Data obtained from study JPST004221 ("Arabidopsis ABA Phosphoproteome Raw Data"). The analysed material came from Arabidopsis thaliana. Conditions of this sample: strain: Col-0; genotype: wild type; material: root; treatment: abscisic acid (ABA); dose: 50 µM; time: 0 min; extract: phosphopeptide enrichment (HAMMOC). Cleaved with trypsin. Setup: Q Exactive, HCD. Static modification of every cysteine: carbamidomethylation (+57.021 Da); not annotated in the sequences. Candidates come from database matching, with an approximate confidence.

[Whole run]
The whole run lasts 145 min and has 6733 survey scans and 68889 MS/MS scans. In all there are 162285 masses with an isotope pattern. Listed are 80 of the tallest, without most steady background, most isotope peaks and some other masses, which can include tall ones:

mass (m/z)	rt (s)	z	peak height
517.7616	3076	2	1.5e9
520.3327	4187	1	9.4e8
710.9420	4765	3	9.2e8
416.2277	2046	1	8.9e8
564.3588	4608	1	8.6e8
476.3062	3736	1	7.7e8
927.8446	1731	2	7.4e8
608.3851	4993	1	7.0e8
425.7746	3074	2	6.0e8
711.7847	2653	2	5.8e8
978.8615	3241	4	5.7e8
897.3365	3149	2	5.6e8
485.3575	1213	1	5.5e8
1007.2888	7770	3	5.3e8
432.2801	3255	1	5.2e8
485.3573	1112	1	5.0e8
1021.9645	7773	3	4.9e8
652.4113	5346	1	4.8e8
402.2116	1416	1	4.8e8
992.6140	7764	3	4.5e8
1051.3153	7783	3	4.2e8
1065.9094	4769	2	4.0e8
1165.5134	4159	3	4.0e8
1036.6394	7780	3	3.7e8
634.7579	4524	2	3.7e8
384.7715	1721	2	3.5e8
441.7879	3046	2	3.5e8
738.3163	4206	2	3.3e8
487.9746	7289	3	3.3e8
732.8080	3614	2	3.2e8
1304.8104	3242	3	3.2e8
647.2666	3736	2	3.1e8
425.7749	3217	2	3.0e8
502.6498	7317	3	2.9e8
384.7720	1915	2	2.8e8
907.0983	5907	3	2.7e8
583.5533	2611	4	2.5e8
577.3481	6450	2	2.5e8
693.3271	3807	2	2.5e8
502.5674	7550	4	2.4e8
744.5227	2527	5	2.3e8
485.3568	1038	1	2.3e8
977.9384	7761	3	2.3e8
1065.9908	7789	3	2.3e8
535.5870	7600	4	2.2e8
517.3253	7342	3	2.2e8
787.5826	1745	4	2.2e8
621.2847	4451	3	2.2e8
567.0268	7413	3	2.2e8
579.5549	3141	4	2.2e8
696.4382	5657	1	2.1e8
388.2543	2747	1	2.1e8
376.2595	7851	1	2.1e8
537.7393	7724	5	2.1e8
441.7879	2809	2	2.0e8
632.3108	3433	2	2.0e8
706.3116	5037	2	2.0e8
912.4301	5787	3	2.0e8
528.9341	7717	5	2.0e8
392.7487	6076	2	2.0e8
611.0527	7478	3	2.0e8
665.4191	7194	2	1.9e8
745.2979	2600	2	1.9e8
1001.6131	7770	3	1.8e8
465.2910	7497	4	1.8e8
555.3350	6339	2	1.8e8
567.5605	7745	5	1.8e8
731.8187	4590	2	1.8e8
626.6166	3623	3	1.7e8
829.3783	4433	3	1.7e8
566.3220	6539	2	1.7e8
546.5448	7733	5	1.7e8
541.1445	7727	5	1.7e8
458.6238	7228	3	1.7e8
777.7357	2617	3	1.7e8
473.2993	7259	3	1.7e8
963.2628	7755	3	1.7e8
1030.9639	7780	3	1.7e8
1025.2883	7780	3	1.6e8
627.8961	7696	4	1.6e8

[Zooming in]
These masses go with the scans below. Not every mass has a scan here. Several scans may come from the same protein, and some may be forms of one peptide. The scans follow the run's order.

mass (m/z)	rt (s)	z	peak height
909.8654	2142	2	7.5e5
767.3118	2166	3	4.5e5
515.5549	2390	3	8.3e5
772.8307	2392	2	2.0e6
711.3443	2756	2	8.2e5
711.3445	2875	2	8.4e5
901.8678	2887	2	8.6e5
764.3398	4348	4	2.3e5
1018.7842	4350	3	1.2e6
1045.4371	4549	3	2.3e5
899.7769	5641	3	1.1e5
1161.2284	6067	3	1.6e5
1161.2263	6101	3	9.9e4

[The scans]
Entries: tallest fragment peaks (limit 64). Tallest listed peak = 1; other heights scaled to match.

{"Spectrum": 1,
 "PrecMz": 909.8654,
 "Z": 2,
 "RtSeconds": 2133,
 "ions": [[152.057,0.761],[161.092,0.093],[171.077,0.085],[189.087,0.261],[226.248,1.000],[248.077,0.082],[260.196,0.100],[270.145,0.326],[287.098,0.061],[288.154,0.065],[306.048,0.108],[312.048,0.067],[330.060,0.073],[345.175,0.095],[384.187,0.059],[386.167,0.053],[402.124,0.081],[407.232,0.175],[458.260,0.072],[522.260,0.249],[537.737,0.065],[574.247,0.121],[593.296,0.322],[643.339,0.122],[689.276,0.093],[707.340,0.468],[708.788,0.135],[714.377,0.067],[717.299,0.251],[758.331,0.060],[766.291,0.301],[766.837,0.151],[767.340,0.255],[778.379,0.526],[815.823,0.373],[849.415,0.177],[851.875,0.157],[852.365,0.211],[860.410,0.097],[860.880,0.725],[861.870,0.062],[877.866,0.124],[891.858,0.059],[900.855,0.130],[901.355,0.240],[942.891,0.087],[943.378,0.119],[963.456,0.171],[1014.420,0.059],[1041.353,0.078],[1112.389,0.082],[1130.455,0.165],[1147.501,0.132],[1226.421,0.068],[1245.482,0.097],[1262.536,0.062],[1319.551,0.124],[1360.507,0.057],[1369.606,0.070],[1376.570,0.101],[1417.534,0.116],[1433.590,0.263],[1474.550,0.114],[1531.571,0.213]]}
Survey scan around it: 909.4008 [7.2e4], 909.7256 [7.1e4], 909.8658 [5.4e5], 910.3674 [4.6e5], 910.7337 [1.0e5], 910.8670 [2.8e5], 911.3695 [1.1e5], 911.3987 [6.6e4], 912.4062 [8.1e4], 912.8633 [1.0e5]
First choice: TSVGGGDDS(+79.97)NAANADM(+15.99)IK
Estimated probability: 0.99
Also possible: none
Source protein: hypothetical protein (AT9943_LOCUS17952, A0A7G2F9H7)
Peaks accounted for:
y2 260.196
y3 407.232
y4 522.260
y5 593.296
y6 707.340
y7 778.379
y8 849.415
y9 963.456
y10 1130.455
y11 1245.482
y12 1360.507
y13 1417.534
y14 1474.550
y15 1531.571
y15²⁺ 766.291
y16²⁺ 815.823
b2 189.087
b3 288.154
b4 345.175
b7 574.247
b8 689.276
b11 1041.353
b12 1112.389
b13 1226.421
y4-CH4SO 458.260
y6-CH4SO 643.339
y7-CH4SO 714.377
y11-H3PO4 1147.501
y12-H3PO4 1262.536
y13-H3PO4 1319.551
y14-H3PO4 1376.570
y15-H3PO4 1433.590
y15-H3PO4²⁺ 717.299
y16-H3PO4²⁺ 766.837
b2-H2O 171.077
b3-H2O 270.145
b5-H2O 384.187
b11-H3PO4 943.378
b12-H3PO4 1014.420
a2 161.092
p-H3PO4²⁺ 860.880
p-CH4SO²⁺ 877.866
p-H2O²⁺ 900.855
p-NH3²⁺ 901.355
int. GGGD 287.098
y16-H3PO4²⁺ isotope 767.340

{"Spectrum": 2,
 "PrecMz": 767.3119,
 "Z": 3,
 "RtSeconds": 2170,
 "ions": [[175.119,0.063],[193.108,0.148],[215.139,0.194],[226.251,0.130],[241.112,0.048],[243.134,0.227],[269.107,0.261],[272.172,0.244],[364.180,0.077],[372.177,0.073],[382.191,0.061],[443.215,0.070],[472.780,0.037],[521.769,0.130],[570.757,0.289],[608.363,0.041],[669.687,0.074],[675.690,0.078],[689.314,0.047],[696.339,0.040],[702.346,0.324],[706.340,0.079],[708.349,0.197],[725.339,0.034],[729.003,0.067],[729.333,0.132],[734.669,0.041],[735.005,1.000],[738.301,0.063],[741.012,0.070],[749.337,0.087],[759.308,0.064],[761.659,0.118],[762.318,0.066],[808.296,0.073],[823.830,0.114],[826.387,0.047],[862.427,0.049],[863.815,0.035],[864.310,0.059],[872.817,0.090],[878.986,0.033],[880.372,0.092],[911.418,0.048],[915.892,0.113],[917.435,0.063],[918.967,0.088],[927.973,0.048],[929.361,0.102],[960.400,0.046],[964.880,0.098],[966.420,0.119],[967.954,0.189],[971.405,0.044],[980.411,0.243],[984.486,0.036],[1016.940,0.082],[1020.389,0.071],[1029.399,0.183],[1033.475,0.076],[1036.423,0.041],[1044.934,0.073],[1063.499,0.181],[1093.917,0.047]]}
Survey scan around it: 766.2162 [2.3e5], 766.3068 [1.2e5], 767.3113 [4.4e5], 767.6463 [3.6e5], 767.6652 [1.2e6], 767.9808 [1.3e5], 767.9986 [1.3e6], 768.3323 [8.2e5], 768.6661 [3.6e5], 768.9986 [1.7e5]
First choice: IEEALENNEEES(+79.97)REEEDR
Estimated probability: 0.90
Also possible: none
Source protein: F13F21.4 protein (F13F21.4, Q9XIB9)
Peaks accounted for:
y1 175.119
y12²⁺ 808.296
y13²⁺ 872.817
y14²⁺ 929.361
y15²⁺ 964.880
y16²⁺ 1029.399
y17²⁺ 1093.917
b2 243.134
b3 372.177
b4 443.215
y12-H3PO4²⁺ 759.308
y13-H3PO4²⁺ 823.830
y13-H2O²⁺ 863.815
y13-NH3²⁺ 864.310
y14-H3PO4²⁺ 880.372
y15-H3PO4²⁺ 915.892
y16-H3PO4²⁺ 980.411
y16-H2O²⁺ 1020.389
y17-H3PO4²⁺ 1044.934
a2 215.139

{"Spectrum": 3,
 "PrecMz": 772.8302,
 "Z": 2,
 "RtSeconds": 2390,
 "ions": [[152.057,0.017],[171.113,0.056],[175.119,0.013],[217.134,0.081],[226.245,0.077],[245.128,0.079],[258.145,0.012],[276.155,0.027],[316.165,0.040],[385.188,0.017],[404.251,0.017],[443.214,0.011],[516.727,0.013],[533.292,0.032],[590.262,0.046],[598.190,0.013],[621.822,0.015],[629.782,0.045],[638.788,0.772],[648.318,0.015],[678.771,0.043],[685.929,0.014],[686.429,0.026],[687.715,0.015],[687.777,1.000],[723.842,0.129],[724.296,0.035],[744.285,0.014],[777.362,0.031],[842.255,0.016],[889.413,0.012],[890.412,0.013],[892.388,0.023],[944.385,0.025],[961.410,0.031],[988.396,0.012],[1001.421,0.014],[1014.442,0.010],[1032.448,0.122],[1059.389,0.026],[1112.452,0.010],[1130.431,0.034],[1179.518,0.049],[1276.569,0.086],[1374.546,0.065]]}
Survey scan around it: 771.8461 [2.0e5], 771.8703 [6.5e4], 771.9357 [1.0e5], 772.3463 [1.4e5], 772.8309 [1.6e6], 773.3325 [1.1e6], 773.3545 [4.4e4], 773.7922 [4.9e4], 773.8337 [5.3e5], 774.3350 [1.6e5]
First choice: AVPFAS(+79.97)DEDEKEK
Estimated probability: 0.99
Also possible: none
Source protein: hypothetical protein (AT9943_LOCUS17952, A0A7G2F9H7)
Peaks accounted for:
y2 276.155
y3 404.251
y4 533.292
y5 648.318
y6 777.362
y7 892.388
y8 1059.389
y9 1130.431
y11 1374.546
y11²⁺ 687.777
b2 171.113
y2-H2O 258.145
y8-H3PO4 961.410
y9-H3PO4 1032.448
y9-H3PO4²⁺ 516.727
y10-H3PO4 1179.518
y10-H3PO4²⁺ 590.262
y11-H3PO4 1276.569
y11-H3PO4²⁺ 638.788
y11-H2O²⁺ 678.771
p-H3PO4²⁺ 723.842
int. PF-CO 217.134
int. PF 245.128
int. PFA 316.165
int. PFAS(+79.97)D 598.190

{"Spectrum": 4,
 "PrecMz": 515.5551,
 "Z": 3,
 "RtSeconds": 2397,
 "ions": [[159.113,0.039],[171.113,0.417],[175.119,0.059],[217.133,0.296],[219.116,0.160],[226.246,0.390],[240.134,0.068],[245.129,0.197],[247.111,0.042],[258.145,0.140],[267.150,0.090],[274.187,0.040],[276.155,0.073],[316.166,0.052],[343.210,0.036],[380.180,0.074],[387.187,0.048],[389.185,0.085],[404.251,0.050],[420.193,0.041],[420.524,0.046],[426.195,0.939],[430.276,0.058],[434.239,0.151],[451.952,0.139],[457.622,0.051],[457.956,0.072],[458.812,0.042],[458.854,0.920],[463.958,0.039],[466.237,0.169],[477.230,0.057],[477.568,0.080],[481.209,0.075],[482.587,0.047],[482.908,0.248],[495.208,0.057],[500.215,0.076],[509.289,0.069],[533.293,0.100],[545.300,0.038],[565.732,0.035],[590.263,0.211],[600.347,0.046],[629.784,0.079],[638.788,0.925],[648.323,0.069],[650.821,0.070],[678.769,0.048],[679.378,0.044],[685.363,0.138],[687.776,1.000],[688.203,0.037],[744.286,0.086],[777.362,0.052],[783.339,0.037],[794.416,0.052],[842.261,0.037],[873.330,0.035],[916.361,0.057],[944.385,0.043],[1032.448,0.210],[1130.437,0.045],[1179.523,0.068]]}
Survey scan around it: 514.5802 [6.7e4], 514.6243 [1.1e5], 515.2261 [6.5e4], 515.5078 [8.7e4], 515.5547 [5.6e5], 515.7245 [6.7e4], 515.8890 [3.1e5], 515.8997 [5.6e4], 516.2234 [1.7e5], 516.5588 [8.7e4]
The same neutral mass as scan 3, in a different charge state and at about the same time. Shared peaks include scan 3's b2, y2, y3, y4, y5, y6 and y11²⁺.
First choice: AVPFAS(+79.97)DEDEKEK
Estimated probability: 0.99
Also possible: none
Source protein: hypothetical protein (AT9943_LOCUS17952, A0A7G2F9H7)
Peaks accounted for:
y2 276.155
y3 404.251
y4 533.293
y4²⁺ 267.150
y5 648.323
y6 777.362
y6²⁺ 389.185
y11²⁺ 687.776
y11³⁺ 458.854
b2 171.113
y2-H2O 258.145
y6-H2O²⁺ 380.180
y8-H3PO4²⁺ 481.209
y9-H3PO4 1032.448
y10-H3PO4 1179.523
y10-H3PO4²⁺ 590.263
y11-H3PO4²⁺ 638.788
y11-H2O²⁺ 678.769
int. PF-CO 217.133
int. PF 245.129
int. PFA 316.166
int. EKE 387.187

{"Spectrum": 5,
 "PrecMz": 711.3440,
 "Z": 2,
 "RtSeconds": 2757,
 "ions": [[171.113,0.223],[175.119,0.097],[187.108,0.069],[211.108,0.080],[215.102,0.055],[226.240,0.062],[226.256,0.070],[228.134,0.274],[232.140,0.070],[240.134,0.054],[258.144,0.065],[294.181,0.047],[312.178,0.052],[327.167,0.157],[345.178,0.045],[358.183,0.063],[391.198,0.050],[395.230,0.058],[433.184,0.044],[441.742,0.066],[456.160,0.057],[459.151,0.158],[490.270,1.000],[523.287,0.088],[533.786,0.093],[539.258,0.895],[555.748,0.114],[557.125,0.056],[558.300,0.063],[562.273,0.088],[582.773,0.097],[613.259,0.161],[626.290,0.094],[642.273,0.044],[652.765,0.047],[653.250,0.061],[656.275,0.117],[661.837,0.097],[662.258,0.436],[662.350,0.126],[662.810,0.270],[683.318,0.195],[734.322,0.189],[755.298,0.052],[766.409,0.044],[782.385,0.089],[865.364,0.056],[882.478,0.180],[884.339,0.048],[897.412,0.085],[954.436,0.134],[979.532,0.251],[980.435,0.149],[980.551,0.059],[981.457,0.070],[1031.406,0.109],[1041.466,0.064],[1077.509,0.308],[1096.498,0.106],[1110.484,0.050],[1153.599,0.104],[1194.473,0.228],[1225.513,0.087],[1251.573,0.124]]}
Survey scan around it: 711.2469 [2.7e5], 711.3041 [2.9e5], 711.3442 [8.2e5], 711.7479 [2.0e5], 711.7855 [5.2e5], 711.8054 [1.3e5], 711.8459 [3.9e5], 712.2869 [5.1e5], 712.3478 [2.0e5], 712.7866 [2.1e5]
First choice: AVSSPPQVTVGS(+79.97)GR
Estimated probability: 0.98
Also possible: none
Source protein: Mechanosensitive ion channel protein 4 (MSL4, Q9LPG3)
Peaks accounted for:
y1 175.119
y2 232.140
y4 456.160
y6 656.275
y10 1077.509
y10²⁺ 539.258
y11²⁺ 582.773
y12 1251.573
y12²⁺ 626.290
b2 171.113
b3 258.144
b4 345.178
b8 766.409
y4-H3PO4 358.183
y6-H3PO4 558.300
y9-H3PO4 882.478
y9-H3PO4²⁺ 441.742
y10-H3PO4 979.532
y10-H3PO4²⁺ 490.270
y11-H3PO4²⁺ 533.786
y12-H3PO4 1153.599
b3-H2O 240.134
b4-H2O 327.167
p-H3PO4²⁺ 662.350
int. VS 187.108
int. QV 228.134
int. PPQVT 523.287

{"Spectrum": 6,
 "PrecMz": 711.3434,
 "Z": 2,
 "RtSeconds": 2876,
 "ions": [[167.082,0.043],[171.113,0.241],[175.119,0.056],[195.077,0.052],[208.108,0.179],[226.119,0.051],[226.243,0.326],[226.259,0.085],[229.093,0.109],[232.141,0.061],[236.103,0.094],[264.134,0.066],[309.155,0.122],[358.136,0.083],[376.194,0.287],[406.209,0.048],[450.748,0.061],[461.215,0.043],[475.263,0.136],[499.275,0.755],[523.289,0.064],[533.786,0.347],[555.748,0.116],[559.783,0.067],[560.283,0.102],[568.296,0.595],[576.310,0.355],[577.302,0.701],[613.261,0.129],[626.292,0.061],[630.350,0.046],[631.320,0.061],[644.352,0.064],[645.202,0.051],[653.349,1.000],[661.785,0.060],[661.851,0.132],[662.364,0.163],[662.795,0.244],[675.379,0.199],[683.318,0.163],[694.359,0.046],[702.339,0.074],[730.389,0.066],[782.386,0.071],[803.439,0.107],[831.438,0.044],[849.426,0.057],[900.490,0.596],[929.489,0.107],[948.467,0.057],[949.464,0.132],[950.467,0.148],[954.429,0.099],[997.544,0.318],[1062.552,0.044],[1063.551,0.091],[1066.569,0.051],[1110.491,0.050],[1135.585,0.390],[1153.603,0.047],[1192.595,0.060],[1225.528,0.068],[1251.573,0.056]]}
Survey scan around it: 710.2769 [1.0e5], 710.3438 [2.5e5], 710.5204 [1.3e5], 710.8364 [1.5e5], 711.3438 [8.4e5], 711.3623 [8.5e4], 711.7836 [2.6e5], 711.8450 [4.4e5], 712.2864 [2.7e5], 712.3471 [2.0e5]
The same precursor as scan 5, but 2 min later. A modification may sit on another residue here, which would move the fragments between the two sites. Recurring here: that scan's b2, y1, y2, y12 and y12²⁺.
First choice: AVSS(+79.97)PPQVTVGSGR
Estimated probability: 0.98
Also possible: none
Source protein: Mechanosensitive ion channel protein 4 (MSL4, Q9LPG3)
Peaks accounted for:
y1 175.119
y2 232.141
y4 376.194
y5 475.263
y6 576.310
y7 675.379
y8 803.439
y9 900.490
y9²⁺ 450.748
y10 997.544
y10²⁺ 499.275
y12 1251.573
y12²⁺ 626.292
b2 171.113
y11-H3PO4 1066.569
y11-H3PO4²⁺ 533.786
y12-H3PO4 1153.603
y12-H3PO4²⁺ 577.302
p-H2O²⁺ 702.339
int. PQ 226.119
int. PPQVT 523.289

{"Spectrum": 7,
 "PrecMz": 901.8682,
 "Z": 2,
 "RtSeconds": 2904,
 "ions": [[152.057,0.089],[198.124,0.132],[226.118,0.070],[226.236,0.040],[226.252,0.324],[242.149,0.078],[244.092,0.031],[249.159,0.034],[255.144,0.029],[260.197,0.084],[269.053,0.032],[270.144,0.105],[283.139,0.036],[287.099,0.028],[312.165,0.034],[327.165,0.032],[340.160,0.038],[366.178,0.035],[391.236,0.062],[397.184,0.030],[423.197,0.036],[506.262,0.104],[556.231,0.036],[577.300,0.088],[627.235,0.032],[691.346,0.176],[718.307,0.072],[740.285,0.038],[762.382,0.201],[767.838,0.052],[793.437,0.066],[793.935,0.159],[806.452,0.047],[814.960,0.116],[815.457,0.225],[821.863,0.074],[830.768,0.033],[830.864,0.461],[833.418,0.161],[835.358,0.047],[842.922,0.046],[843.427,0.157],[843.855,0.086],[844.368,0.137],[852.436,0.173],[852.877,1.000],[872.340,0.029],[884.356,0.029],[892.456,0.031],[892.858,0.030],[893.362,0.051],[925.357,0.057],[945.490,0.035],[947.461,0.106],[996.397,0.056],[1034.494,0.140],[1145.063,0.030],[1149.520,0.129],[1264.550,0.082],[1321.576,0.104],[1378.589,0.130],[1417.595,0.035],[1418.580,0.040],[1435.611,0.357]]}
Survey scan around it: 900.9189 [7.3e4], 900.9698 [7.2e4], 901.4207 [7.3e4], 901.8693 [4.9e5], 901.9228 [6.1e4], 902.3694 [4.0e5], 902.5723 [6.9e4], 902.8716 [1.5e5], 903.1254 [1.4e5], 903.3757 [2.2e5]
Relative to scan 1, this peptide measures about 15.99 Da lighter. Shared peaks include that scan's y2. Moved by the same mass: that scan's y3 to 391.236, y4 to 506.262, y5 to 577.300, y6 to 691.346, y7 to 762.382.
First choice: TS(+79.97)VGGGDDSNAANADMIK
Estimated probability: 0.50
Also possible: T(+79.97)SVGGGDDSNAANADMIK (confidence 0.50)
The site of the modification is ambiguous.
Source protein: hypothetical protein (AT9943_LOCUS17952, A0A7G2F9H7)
Fragments explained for the leading candidate:
y2 260.197
y3 391.236
y4 506.262
y5 577.300
y6 691.346
y7 762.382
y8 833.418
y9 947.461
y10 1034.494
y11 1149.520
y12 1264.550
y13 1321.576
y14 1378.589
y15 1435.611
y15²⁺ 718.307
y16²⁺ 767.838
b2 269.053
y15-H2O 1417.595
y15-NH3 1418.580
b3-H3PO4 270.144
b4-H3PO4 327.165
b7-H3PO4 556.231
b10-H3PO4 872.340
p-H3PO4²⁺ 852.877
p-H2O²⁺ 892.858
p-NH3²⁺ 893.362
int. GGGD 287.099

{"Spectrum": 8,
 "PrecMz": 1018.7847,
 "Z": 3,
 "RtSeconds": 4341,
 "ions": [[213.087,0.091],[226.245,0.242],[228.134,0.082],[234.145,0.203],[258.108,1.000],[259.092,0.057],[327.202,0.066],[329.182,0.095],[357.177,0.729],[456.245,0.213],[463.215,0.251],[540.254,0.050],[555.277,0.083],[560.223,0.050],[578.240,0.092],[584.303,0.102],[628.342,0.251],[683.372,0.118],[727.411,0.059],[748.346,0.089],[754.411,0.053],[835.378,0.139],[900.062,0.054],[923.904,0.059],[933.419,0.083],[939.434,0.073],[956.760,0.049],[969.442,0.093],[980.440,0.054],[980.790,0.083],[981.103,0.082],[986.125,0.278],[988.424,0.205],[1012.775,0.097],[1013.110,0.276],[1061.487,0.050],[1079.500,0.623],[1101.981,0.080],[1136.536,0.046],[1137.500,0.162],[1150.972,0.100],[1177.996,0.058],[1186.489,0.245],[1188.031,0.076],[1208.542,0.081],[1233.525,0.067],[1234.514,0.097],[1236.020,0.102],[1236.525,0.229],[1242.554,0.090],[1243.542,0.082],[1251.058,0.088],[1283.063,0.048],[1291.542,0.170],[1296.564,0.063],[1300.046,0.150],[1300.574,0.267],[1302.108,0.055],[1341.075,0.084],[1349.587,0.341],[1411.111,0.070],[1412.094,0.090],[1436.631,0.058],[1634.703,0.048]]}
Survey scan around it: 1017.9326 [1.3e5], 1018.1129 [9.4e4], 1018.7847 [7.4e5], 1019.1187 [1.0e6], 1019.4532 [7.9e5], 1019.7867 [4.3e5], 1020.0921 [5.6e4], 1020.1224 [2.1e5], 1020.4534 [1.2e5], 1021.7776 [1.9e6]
First choice: DAAVVQVASSEHKS(+79.97)ENNEPFSGLDGGDSK
Estimated probability: 0.95
Also possible: none
Source protein: hypothetical protein (AT9943_LOCUS17952, A0A7G2F9H7)
Peaks accounted for:
y2 234.145
y5 463.215
y6 578.240
y8 748.346
y9 835.378
y11 1079.500
y11²⁺ 540.254
y12 1208.542
y14 1436.631
y21²⁺ 1150.972
y22²⁺ 1186.489
y23²⁺ 1236.020
y24²⁺ 1300.046
y25²⁺ 1349.587
y27³⁺ 956.760
y28³⁺ 980.440
b3 258.108
b4 357.177
b5 456.245
b6 584.303
b7 683.372
b8 754.411
b17²⁺ 923.904
b18²⁺ 988.424
b24²⁺ 1296.564
b27²⁺ 1411.111
y11-H2O 1061.487
y16-H3PO4 1634.703
y22-H3PO4²⁺ 1137.500
y24-H3PO4²⁺ 1251.058
y24-NH3²⁺ 1291.542
y25-NH3²⁺ 1341.075
b18-H3PO4²⁺ 939.434
a4 329.182
p-H3PO4³⁺ 986.125
p-H2O³⁺ 1012.775
p-NH3³⁺ 1013.110
int. VQ 228.134
int. VVQ 327.202
y23²⁺ isotope 1236.525

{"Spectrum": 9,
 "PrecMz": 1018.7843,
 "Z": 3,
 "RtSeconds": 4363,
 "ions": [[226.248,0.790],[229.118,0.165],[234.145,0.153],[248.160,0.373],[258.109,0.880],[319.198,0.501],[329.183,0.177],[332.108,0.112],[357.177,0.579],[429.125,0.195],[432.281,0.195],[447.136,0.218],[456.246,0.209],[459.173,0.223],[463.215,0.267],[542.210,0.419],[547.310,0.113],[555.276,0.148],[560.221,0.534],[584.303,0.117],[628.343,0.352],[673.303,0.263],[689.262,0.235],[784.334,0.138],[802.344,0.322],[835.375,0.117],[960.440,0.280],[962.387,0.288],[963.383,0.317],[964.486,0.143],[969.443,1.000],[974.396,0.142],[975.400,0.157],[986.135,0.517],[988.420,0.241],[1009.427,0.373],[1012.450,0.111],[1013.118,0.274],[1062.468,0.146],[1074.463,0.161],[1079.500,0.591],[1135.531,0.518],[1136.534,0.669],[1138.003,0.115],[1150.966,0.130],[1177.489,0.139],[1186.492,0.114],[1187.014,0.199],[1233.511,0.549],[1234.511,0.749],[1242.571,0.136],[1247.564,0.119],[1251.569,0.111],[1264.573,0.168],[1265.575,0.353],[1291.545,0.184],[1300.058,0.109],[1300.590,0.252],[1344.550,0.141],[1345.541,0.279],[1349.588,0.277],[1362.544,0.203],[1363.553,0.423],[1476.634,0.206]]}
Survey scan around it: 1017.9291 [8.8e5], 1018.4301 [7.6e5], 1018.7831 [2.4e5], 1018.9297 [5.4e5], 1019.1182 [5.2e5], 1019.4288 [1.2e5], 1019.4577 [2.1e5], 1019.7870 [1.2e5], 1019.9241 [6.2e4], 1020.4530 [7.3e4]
First choice: DAAVVQVASSEHKS(+79.97)ENNEPFSGLDGGDSK
Estimated probability: 0.35
Also possible: DAAVVQVAS(+79.97)SEHKSENNEPFSGLDGGDSK (confidence 0.35); DAAVVQVASS(+79.97)EHKSENNEPFSGLDGGDSK (confidence 0.20)
The site of the modification is ambiguous.
Source protein: hypothetical protein (AT9943_LOCUS17952, A0A7G2F9H7)
Fragments explained for the leading candidate:
y2 234.145
y5 463.215
y9 835.375
y11 1079.500
y21²⁺ 1150.966
y22²⁺ 1186.492
y24²⁺ 1300.058
y25²⁺ 1349.588
b3 258.109
b4 357.177
b5 456.246
b6 584.303
b18²⁺ 988.420
y11-NH3 1062.468
y22-H2O²⁺ 1177.489
y24-NH3²⁺ 1291.545
y25-H3PO4²⁺ 1300.590
b24-H3PO4²⁺ 1247.564
a4 329.183
p-H3PO4³⁺ 986.135
p-NH3³⁺ 1013.118

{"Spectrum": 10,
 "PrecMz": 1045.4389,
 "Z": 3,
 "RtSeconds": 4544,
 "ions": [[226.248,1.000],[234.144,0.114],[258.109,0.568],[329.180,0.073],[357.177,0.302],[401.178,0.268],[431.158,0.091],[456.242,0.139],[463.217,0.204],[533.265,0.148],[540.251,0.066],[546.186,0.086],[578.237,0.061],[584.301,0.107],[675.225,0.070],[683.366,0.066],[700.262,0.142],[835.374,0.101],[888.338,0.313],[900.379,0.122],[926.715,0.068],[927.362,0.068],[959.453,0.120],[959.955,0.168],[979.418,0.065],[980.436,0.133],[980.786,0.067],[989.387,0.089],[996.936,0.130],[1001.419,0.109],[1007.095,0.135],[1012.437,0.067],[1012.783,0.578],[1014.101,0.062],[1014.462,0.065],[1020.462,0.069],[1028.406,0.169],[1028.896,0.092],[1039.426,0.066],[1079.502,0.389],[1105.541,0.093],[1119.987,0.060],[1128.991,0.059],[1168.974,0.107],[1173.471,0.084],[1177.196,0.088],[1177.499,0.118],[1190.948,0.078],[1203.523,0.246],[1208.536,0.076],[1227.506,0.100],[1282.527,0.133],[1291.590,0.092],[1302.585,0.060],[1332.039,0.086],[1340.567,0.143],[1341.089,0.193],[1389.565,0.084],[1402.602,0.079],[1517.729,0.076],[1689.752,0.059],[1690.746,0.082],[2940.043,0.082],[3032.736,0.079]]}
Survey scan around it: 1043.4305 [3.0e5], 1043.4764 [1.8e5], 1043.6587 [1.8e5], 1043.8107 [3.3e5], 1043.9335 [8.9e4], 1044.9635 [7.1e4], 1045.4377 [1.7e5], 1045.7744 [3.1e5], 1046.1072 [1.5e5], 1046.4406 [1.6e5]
First choice: DAAVVQVAS(+79.97)SEHKS(+79.97)ENNEPFSGLDGGDSK
Estimated probability: 0.35
Also possible: DAAVVQVASS(+79.97)EHKS(+79.97)ENNEPFSGLDGGDSK (confidence 0.30); DAAVVQVAS(+79.97)S(+79.97)EHKSENNEPFSGLDGGDSK (confidence 0.20)
The site of the modification is ambiguous.
Source protein: hypothetical protein (AT9943_LOCUS17952, A0A7G2F9H7)
Fragments explained for the leading candidate:
y2 234.144
y5 463.217
y6 578.237
y9 835.374
y11 1079.502
y11²⁺ 540.251
y12 1208.536
y21²⁺ 1190.948
y25²⁺ 1389.565
y28³⁺ 1007.095
b3 258.109
b4 357.177
b5 456.242
b6 584.301
b7 683.366
b18²⁺ 1028.406
y25-H3PO4²⁺ 1340.567
b18-H3PO4²⁺ 979.418
a4 329.180
p-H3PO4³⁺ 1012.783
p-H2O³⁺ 1039.426

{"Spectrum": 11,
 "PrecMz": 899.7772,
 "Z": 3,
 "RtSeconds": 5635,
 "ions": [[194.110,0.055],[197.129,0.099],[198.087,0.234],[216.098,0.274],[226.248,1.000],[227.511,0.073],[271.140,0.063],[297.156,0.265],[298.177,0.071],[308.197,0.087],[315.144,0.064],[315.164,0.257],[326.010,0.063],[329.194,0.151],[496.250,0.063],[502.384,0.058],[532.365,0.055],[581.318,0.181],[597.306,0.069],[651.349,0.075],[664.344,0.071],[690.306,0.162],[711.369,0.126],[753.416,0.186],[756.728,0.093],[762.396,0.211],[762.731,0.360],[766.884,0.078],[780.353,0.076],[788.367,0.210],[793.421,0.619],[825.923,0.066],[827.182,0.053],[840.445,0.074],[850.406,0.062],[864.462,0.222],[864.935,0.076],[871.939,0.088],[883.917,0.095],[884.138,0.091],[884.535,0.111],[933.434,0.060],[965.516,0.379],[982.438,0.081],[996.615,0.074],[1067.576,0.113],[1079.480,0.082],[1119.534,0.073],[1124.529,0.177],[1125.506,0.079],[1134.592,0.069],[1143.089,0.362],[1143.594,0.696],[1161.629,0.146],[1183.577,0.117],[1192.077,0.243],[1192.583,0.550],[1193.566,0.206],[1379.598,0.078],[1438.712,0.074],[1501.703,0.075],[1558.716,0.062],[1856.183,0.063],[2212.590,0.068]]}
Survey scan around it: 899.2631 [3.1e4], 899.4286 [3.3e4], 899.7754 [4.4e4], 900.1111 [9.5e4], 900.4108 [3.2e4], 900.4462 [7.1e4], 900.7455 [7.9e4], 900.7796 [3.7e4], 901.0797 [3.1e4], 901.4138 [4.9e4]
First choice: NTVPPLSSTAVSGSAS(+79.97)PVTAPVTASYR
Estimated probability: 0.75
Also possible: NTVPPLSSTAVSGS(+79.97)ASPVTAPVTASYR (confidence 0.10); NTVPPLSSTAVS(+79.97)GSASPVTAPVTASYR (confidence 0.05)
The site of the modification is ambiguous.
Source protein: Mechanosensitive ion channel protein 4 (MSL4, Q9LPG3)
Fragments explained for the leading candidate:
y4 496.250
y5 597.306
y7 793.421
y8 864.462
y9 965.516
y11 1161.629
y11²⁺ 581.318
y24²⁺ 1192.077
b2 216.098
b3 315.164
b11 1067.576
y11-H2O 1143.594
y13-H3PO4²⁺ 651.349
y16-H3PO4²⁺ 766.884
y24-H3PO4²⁺ 1143.089
y24-NH3²⁺ 1183.577
b2-H2O 198.087
b3-H2O 297.156
b16-H3PO4 1438.712
int. VP 197.129
int. TVP 298.177
int. PPL 308.197
y24²⁺ isotope 1192.583

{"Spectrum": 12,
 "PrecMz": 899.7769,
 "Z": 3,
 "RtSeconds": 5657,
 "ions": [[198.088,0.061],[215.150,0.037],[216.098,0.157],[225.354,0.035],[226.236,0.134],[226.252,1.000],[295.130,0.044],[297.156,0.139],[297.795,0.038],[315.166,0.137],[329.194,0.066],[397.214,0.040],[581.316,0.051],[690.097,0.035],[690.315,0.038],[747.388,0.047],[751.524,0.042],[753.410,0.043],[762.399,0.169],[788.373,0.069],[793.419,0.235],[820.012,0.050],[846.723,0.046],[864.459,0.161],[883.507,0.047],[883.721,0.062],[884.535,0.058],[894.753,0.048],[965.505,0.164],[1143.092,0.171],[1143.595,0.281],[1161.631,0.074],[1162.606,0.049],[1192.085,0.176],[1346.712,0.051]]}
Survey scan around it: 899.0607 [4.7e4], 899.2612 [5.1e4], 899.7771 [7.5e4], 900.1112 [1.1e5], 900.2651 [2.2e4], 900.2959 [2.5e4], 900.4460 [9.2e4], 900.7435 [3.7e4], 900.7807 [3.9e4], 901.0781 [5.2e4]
First choice: NTVPPLSSTAVSGSAS(+79.97)PVTAPVTASYR
Estimated probability: 0.30
Also possible: NTVPPLSSTAVSGS(+79.97)ASPVTAPVTASYR (confidence 0.10); NTVPPLSSTAVS(+79.97)GSASPVTAPVTASYR (confidence 0.10); NTVPPLS(+79.97)STAVSGSASPVTAPVTASYR (confidence 0.05)
The site of the modification is ambiguous.
Source protein: Mechanosensitive ion channel protein 4 (MSL4, Q9LPG3), if the peptide is right
Fragments explained for the leading candidate:
y7 793.419
y7²⁺ 397.214
y8 864.459
y9 965.505
y11 1161.631
y11²⁺ 581.316
y24²⁺ 1192.085
b2 216.098
b3 315.166
y24-H3PO4²⁺ 1143.092
b2-H2O 198.088
b3-H2O 297.156
y24-H3PO4²⁺ isotope 1143.595

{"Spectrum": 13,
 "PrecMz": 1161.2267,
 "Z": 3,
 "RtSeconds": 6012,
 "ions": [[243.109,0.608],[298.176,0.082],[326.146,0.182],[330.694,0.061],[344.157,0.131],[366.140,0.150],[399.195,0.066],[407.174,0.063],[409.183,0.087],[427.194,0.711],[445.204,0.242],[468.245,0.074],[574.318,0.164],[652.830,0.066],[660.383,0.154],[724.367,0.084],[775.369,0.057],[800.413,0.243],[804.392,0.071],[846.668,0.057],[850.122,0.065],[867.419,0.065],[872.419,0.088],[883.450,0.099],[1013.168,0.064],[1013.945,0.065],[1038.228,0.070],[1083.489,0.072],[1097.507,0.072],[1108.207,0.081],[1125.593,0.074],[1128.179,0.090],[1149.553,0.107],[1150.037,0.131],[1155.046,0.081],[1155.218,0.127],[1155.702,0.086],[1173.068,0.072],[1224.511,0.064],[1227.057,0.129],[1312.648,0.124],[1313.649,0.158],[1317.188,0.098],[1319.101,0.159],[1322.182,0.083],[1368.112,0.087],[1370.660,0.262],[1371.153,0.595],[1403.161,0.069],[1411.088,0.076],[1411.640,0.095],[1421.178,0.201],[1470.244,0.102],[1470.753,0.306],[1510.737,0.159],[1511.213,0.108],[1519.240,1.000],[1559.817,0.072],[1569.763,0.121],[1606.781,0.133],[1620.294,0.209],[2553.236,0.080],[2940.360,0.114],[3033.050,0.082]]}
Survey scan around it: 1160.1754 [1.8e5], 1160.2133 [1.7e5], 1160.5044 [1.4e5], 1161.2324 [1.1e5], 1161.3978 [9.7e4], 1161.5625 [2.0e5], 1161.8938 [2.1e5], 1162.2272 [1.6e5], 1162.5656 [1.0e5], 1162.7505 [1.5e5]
First choice: NQTTPVTPVEAAFSTETTPVTAEKT(+79.97)PEPTQTK
Estimated probability: 0.85
Also possible: none
Source protein: hypothetical protein (AT9943_LOCUS17952, A0A7G2F9H7)
Peaks accounted for:
y5 574.318
y7 800.413
y14 1606.781
y25²⁺ 1370.660
y26²⁺ 1421.178
y28²⁺ 1519.240
y29²⁺ 1569.763
y30²⁺ 1620.294
b2 243.109
b3 344.157
b4 445.204
y8-H3PO4 883.450
y28-H3PO4²⁺ 1470.244
y28-NH3²⁺ 1510.737
b3-H2O 326.146
b4-H2O 427.194
b7-H2O 724.367
p-H2O³⁺ 1155.218
int. TPV 298.176
int. PVEAA 468.245
y25²⁺ isotope 1371.153
y28-H3PO4²⁺ isotope 1470.753

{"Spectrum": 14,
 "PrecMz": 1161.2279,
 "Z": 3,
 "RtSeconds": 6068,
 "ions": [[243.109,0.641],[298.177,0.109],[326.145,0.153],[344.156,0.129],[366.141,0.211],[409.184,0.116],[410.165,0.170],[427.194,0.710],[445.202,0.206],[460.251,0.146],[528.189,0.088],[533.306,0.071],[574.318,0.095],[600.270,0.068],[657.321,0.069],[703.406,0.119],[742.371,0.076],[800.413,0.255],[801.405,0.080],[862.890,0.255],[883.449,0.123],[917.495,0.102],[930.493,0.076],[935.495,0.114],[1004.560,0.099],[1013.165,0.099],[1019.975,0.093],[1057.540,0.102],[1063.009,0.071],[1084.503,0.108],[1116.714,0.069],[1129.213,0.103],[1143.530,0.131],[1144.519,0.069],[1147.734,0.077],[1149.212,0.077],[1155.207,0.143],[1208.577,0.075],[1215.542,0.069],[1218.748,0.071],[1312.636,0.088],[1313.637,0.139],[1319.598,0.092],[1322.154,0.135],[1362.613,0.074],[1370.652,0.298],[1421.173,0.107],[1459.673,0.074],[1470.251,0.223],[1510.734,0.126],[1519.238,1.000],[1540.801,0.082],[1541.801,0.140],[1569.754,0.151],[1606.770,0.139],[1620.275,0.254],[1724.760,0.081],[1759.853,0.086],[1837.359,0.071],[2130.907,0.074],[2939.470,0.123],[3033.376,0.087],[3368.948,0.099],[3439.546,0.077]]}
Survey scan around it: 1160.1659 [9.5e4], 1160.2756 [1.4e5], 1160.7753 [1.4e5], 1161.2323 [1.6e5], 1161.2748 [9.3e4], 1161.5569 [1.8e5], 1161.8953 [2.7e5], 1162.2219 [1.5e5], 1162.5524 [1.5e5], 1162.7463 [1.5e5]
Same precursor as scan 13. Shared peaks include that scan's y5, y7, y14, y25²⁺, y26²⁺, y28²⁺, y29²⁺ and y30²⁺.
First choice: NQTTPVTPVEAAFSTETTPVTAEKT(+79.97)PEPTQTK
Estimated probability: 0.90
Also possible: none
Source protein: hypothetical protein (AT9943_LOCUS17952, A0A7G2F9H7)
Peaks accounted for:
y5 574.318
y7 800.413
y14 1606.770
y18²⁺ 1019.975
y25²⁺ 1370.652
y26²⁺ 1421.173
y28²⁺ 1519.238
y29²⁺ 1569.754
y30²⁺ 1620.275
b2 243.109
b3 344.156
b4 445.202
b7 742.371
y8-H3PO4 883.449
y28-H3PO4 2939.470
y28-H3PO4²⁺ 1470.251
y28-NH3²⁺ 1510.734
b3-H2O 326.145
b4-H2O 427.194
p-H2O³⁺ 1155.207
int. TPV 298.177

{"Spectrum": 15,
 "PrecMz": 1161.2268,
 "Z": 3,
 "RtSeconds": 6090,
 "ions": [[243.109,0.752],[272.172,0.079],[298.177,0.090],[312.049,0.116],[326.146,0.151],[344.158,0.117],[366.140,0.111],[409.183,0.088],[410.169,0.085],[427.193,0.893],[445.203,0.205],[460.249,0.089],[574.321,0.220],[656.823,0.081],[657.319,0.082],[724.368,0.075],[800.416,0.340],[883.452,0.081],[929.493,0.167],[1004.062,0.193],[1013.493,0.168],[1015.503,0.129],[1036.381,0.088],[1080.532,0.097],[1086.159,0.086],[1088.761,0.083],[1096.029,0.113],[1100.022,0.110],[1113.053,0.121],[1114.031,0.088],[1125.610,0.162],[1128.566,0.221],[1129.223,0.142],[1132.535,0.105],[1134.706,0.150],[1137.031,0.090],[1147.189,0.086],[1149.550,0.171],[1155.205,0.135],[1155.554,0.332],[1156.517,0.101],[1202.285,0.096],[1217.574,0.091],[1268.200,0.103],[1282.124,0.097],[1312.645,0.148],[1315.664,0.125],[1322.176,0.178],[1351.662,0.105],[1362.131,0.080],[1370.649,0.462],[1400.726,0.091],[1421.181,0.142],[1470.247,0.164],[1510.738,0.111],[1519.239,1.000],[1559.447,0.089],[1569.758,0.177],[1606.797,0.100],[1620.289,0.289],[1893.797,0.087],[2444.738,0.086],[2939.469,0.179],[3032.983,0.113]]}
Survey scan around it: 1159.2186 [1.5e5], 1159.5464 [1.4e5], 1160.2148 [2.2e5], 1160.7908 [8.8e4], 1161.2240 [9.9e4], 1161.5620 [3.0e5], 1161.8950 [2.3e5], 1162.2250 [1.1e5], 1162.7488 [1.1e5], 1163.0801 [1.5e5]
The same precursor as scan 13. The peaks in common include that scan's y5, y7, y14, y25²⁺, y26²⁺, y28²⁺, y29²⁺ and y30²⁺.
First choice: NQTTPVTPVEAAFSTETTPVTAEKT(+79.97)PEPTQTK
Estimated probability: 0.85
Also possible: none
Source protein: hypothetical protein (AT9943_LOCUS17952, A0A7G2F9H7)
Peaks accounted for:
y5 574.321
y7 800.416
y14 1606.797
y20²⁺ 1137.031
y25²⁺ 1370.649
y26²⁺ 1421.181
y28²⁺ 1519.239
y29²⁺ 1569.758
y30²⁺ 1620.289
y30³⁺ 1080.532
b2 243.109
b3 344.158
b4 445.203
y8-H3PO4 883.452
y25-NH3²⁺ 1362.131
y28-H3PO4 2939.469
y28-H3PO4²⁺ 1470.247
y28-NH3²⁺ 1510.738
b3-H2O 326.146
b4-H2O 427.193
b7-H2O 724.368
p-H3PO4³⁺ 1128.566
p-NH3³⁺ 1155.554
int. TPV 298.177

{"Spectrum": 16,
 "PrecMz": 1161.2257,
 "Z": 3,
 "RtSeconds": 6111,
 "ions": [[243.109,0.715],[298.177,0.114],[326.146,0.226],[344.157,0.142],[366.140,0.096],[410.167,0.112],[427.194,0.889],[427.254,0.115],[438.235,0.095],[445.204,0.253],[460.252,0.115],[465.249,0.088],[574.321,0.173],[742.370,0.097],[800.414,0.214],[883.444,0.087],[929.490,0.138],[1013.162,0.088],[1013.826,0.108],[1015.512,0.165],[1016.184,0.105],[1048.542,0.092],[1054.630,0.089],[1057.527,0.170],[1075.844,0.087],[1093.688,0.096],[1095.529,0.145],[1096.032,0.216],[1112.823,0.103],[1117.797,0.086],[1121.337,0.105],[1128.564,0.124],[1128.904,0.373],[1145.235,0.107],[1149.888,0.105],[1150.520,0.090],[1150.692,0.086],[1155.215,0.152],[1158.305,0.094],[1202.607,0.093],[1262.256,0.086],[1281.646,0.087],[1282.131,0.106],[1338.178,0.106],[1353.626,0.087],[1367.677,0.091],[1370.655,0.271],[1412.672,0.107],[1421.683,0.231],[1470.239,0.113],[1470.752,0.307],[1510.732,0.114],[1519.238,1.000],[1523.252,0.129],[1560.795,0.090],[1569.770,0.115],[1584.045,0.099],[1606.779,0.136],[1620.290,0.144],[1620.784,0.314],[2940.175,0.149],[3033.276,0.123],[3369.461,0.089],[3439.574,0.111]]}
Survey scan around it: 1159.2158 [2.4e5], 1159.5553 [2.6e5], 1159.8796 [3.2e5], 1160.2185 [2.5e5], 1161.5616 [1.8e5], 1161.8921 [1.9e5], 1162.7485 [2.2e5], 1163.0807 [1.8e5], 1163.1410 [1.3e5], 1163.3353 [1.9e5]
Same precursor as scan 13, but 2 min later. Recurring here: that scan's b4, y5, y7, y14, y25²⁺, y28²⁺, y29²⁺ and y30²⁺.
First choice: NQTTPVTPVEAAFSTETTPVTAEKT(+79.97)PEPTQTK
Estimated probability: 0.85
Also possible: none
Source protein: hypothetical protein (AT9943_LOCUS17952, A0A7G2F9H7)
Peaks accounted for:
y5 574.321
y7 800.414
y14 1606.779
y25²⁺ 1370.655
y28²⁺ 1519.238
y29²⁺ 1569.770
y30²⁺ 1620.290
b2 243.109
b3 344.157
b4 445.204
b7 742.370
y8-H3PO4 883.444
y26-NH3²⁺ 1412.672
y28-H3PO4²⁺ 1470.239
y28-NH3²⁺ 1510.732
b3-H2O 326.146
b4-H2O 427.194
p-H3PO4³⁺ 1128.564
p-H2O³⁺ 1155.215
int. TPV 298.177
p-H3PO4³⁺ isotope 1128.904
y28-H3PO4²⁺ isotope 1470.752
y30²⁺ isotope 1620.784

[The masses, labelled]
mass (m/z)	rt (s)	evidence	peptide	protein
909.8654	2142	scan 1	TSVGGGDDS(+79.97)NAANADM(+15.99)IK	hypothetical protein (A0A7G2F9H7)
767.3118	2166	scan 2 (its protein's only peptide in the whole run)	IEEALENNEEES(+79.97)REEEDR	F13F21.4 (rests on one peptide)
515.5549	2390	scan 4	AVPFAS(+79.97)DEDEKEK	hypothetical protein (A0A7G2F9H7)
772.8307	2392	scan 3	AVPFAS(+79.97)DEDEKEK	hypothetical protein (A0A7G2F9H7)
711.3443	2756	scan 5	AVSSPPQVTVGS(+79.97)GR	MSL4
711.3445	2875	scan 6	AVSS(+79.97)PPQVTVGSGR	MSL4
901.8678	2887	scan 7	TS(+79.97)VGGGDDSNAANADMIK (site uncertain)	hypothetical protein (A0A7G2F9H7)
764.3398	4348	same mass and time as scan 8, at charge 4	DAAVVQVASSEHKS(+79.97)ENNEPFSGLDGGDSK	hypothetical protein (A0A7G2F9H7)
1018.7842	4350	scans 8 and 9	DAAVVQVASSEHKS(+79.97)ENNEPFSGLDGGDSK	hypothetical protein (A0A7G2F9H7)
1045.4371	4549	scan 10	DAAVVQVAS(+79.97)SEHKS(+79.97)ENNEPFSGLDGGDSK (site uncertain)	hypothetical protein (A0A7G2F9H7)
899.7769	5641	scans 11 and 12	NTVPPLSSTAVSGSAS(+79.97)PVTAPVTASYR (site uncertain)	MSL4
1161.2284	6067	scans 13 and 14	NQTTPVTPVEAAFSTETTPVTAEKT(+79.97)PEPTQTK	hypothetical protein (A0A7G2F9H7)
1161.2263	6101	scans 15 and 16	NQTTPVTPVEAAFSTETTPVTAEKT(+79.97)PEPTQTK	hypothetical protein (A0A7G2F9H7)

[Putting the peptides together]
- Scans 1, 3, 4, 7, 8, 9, 10, 13, 14, 15 and 16: 4 peptides of hypothetical protein (AT9943_LOCUS17952, A0A7G2F9H7). These scans cover residues 84-115, 139-151, 169-197 and 284-301 of its 635 residues.
- Scans 5, 6 and 11: 2 peptides of Mechanosensitive ion channel protein 4 (MSL4, Q9LPG3). These scans cover residues 102-128 and 460-473 of its 881 residues. Scan 12 may belong here too.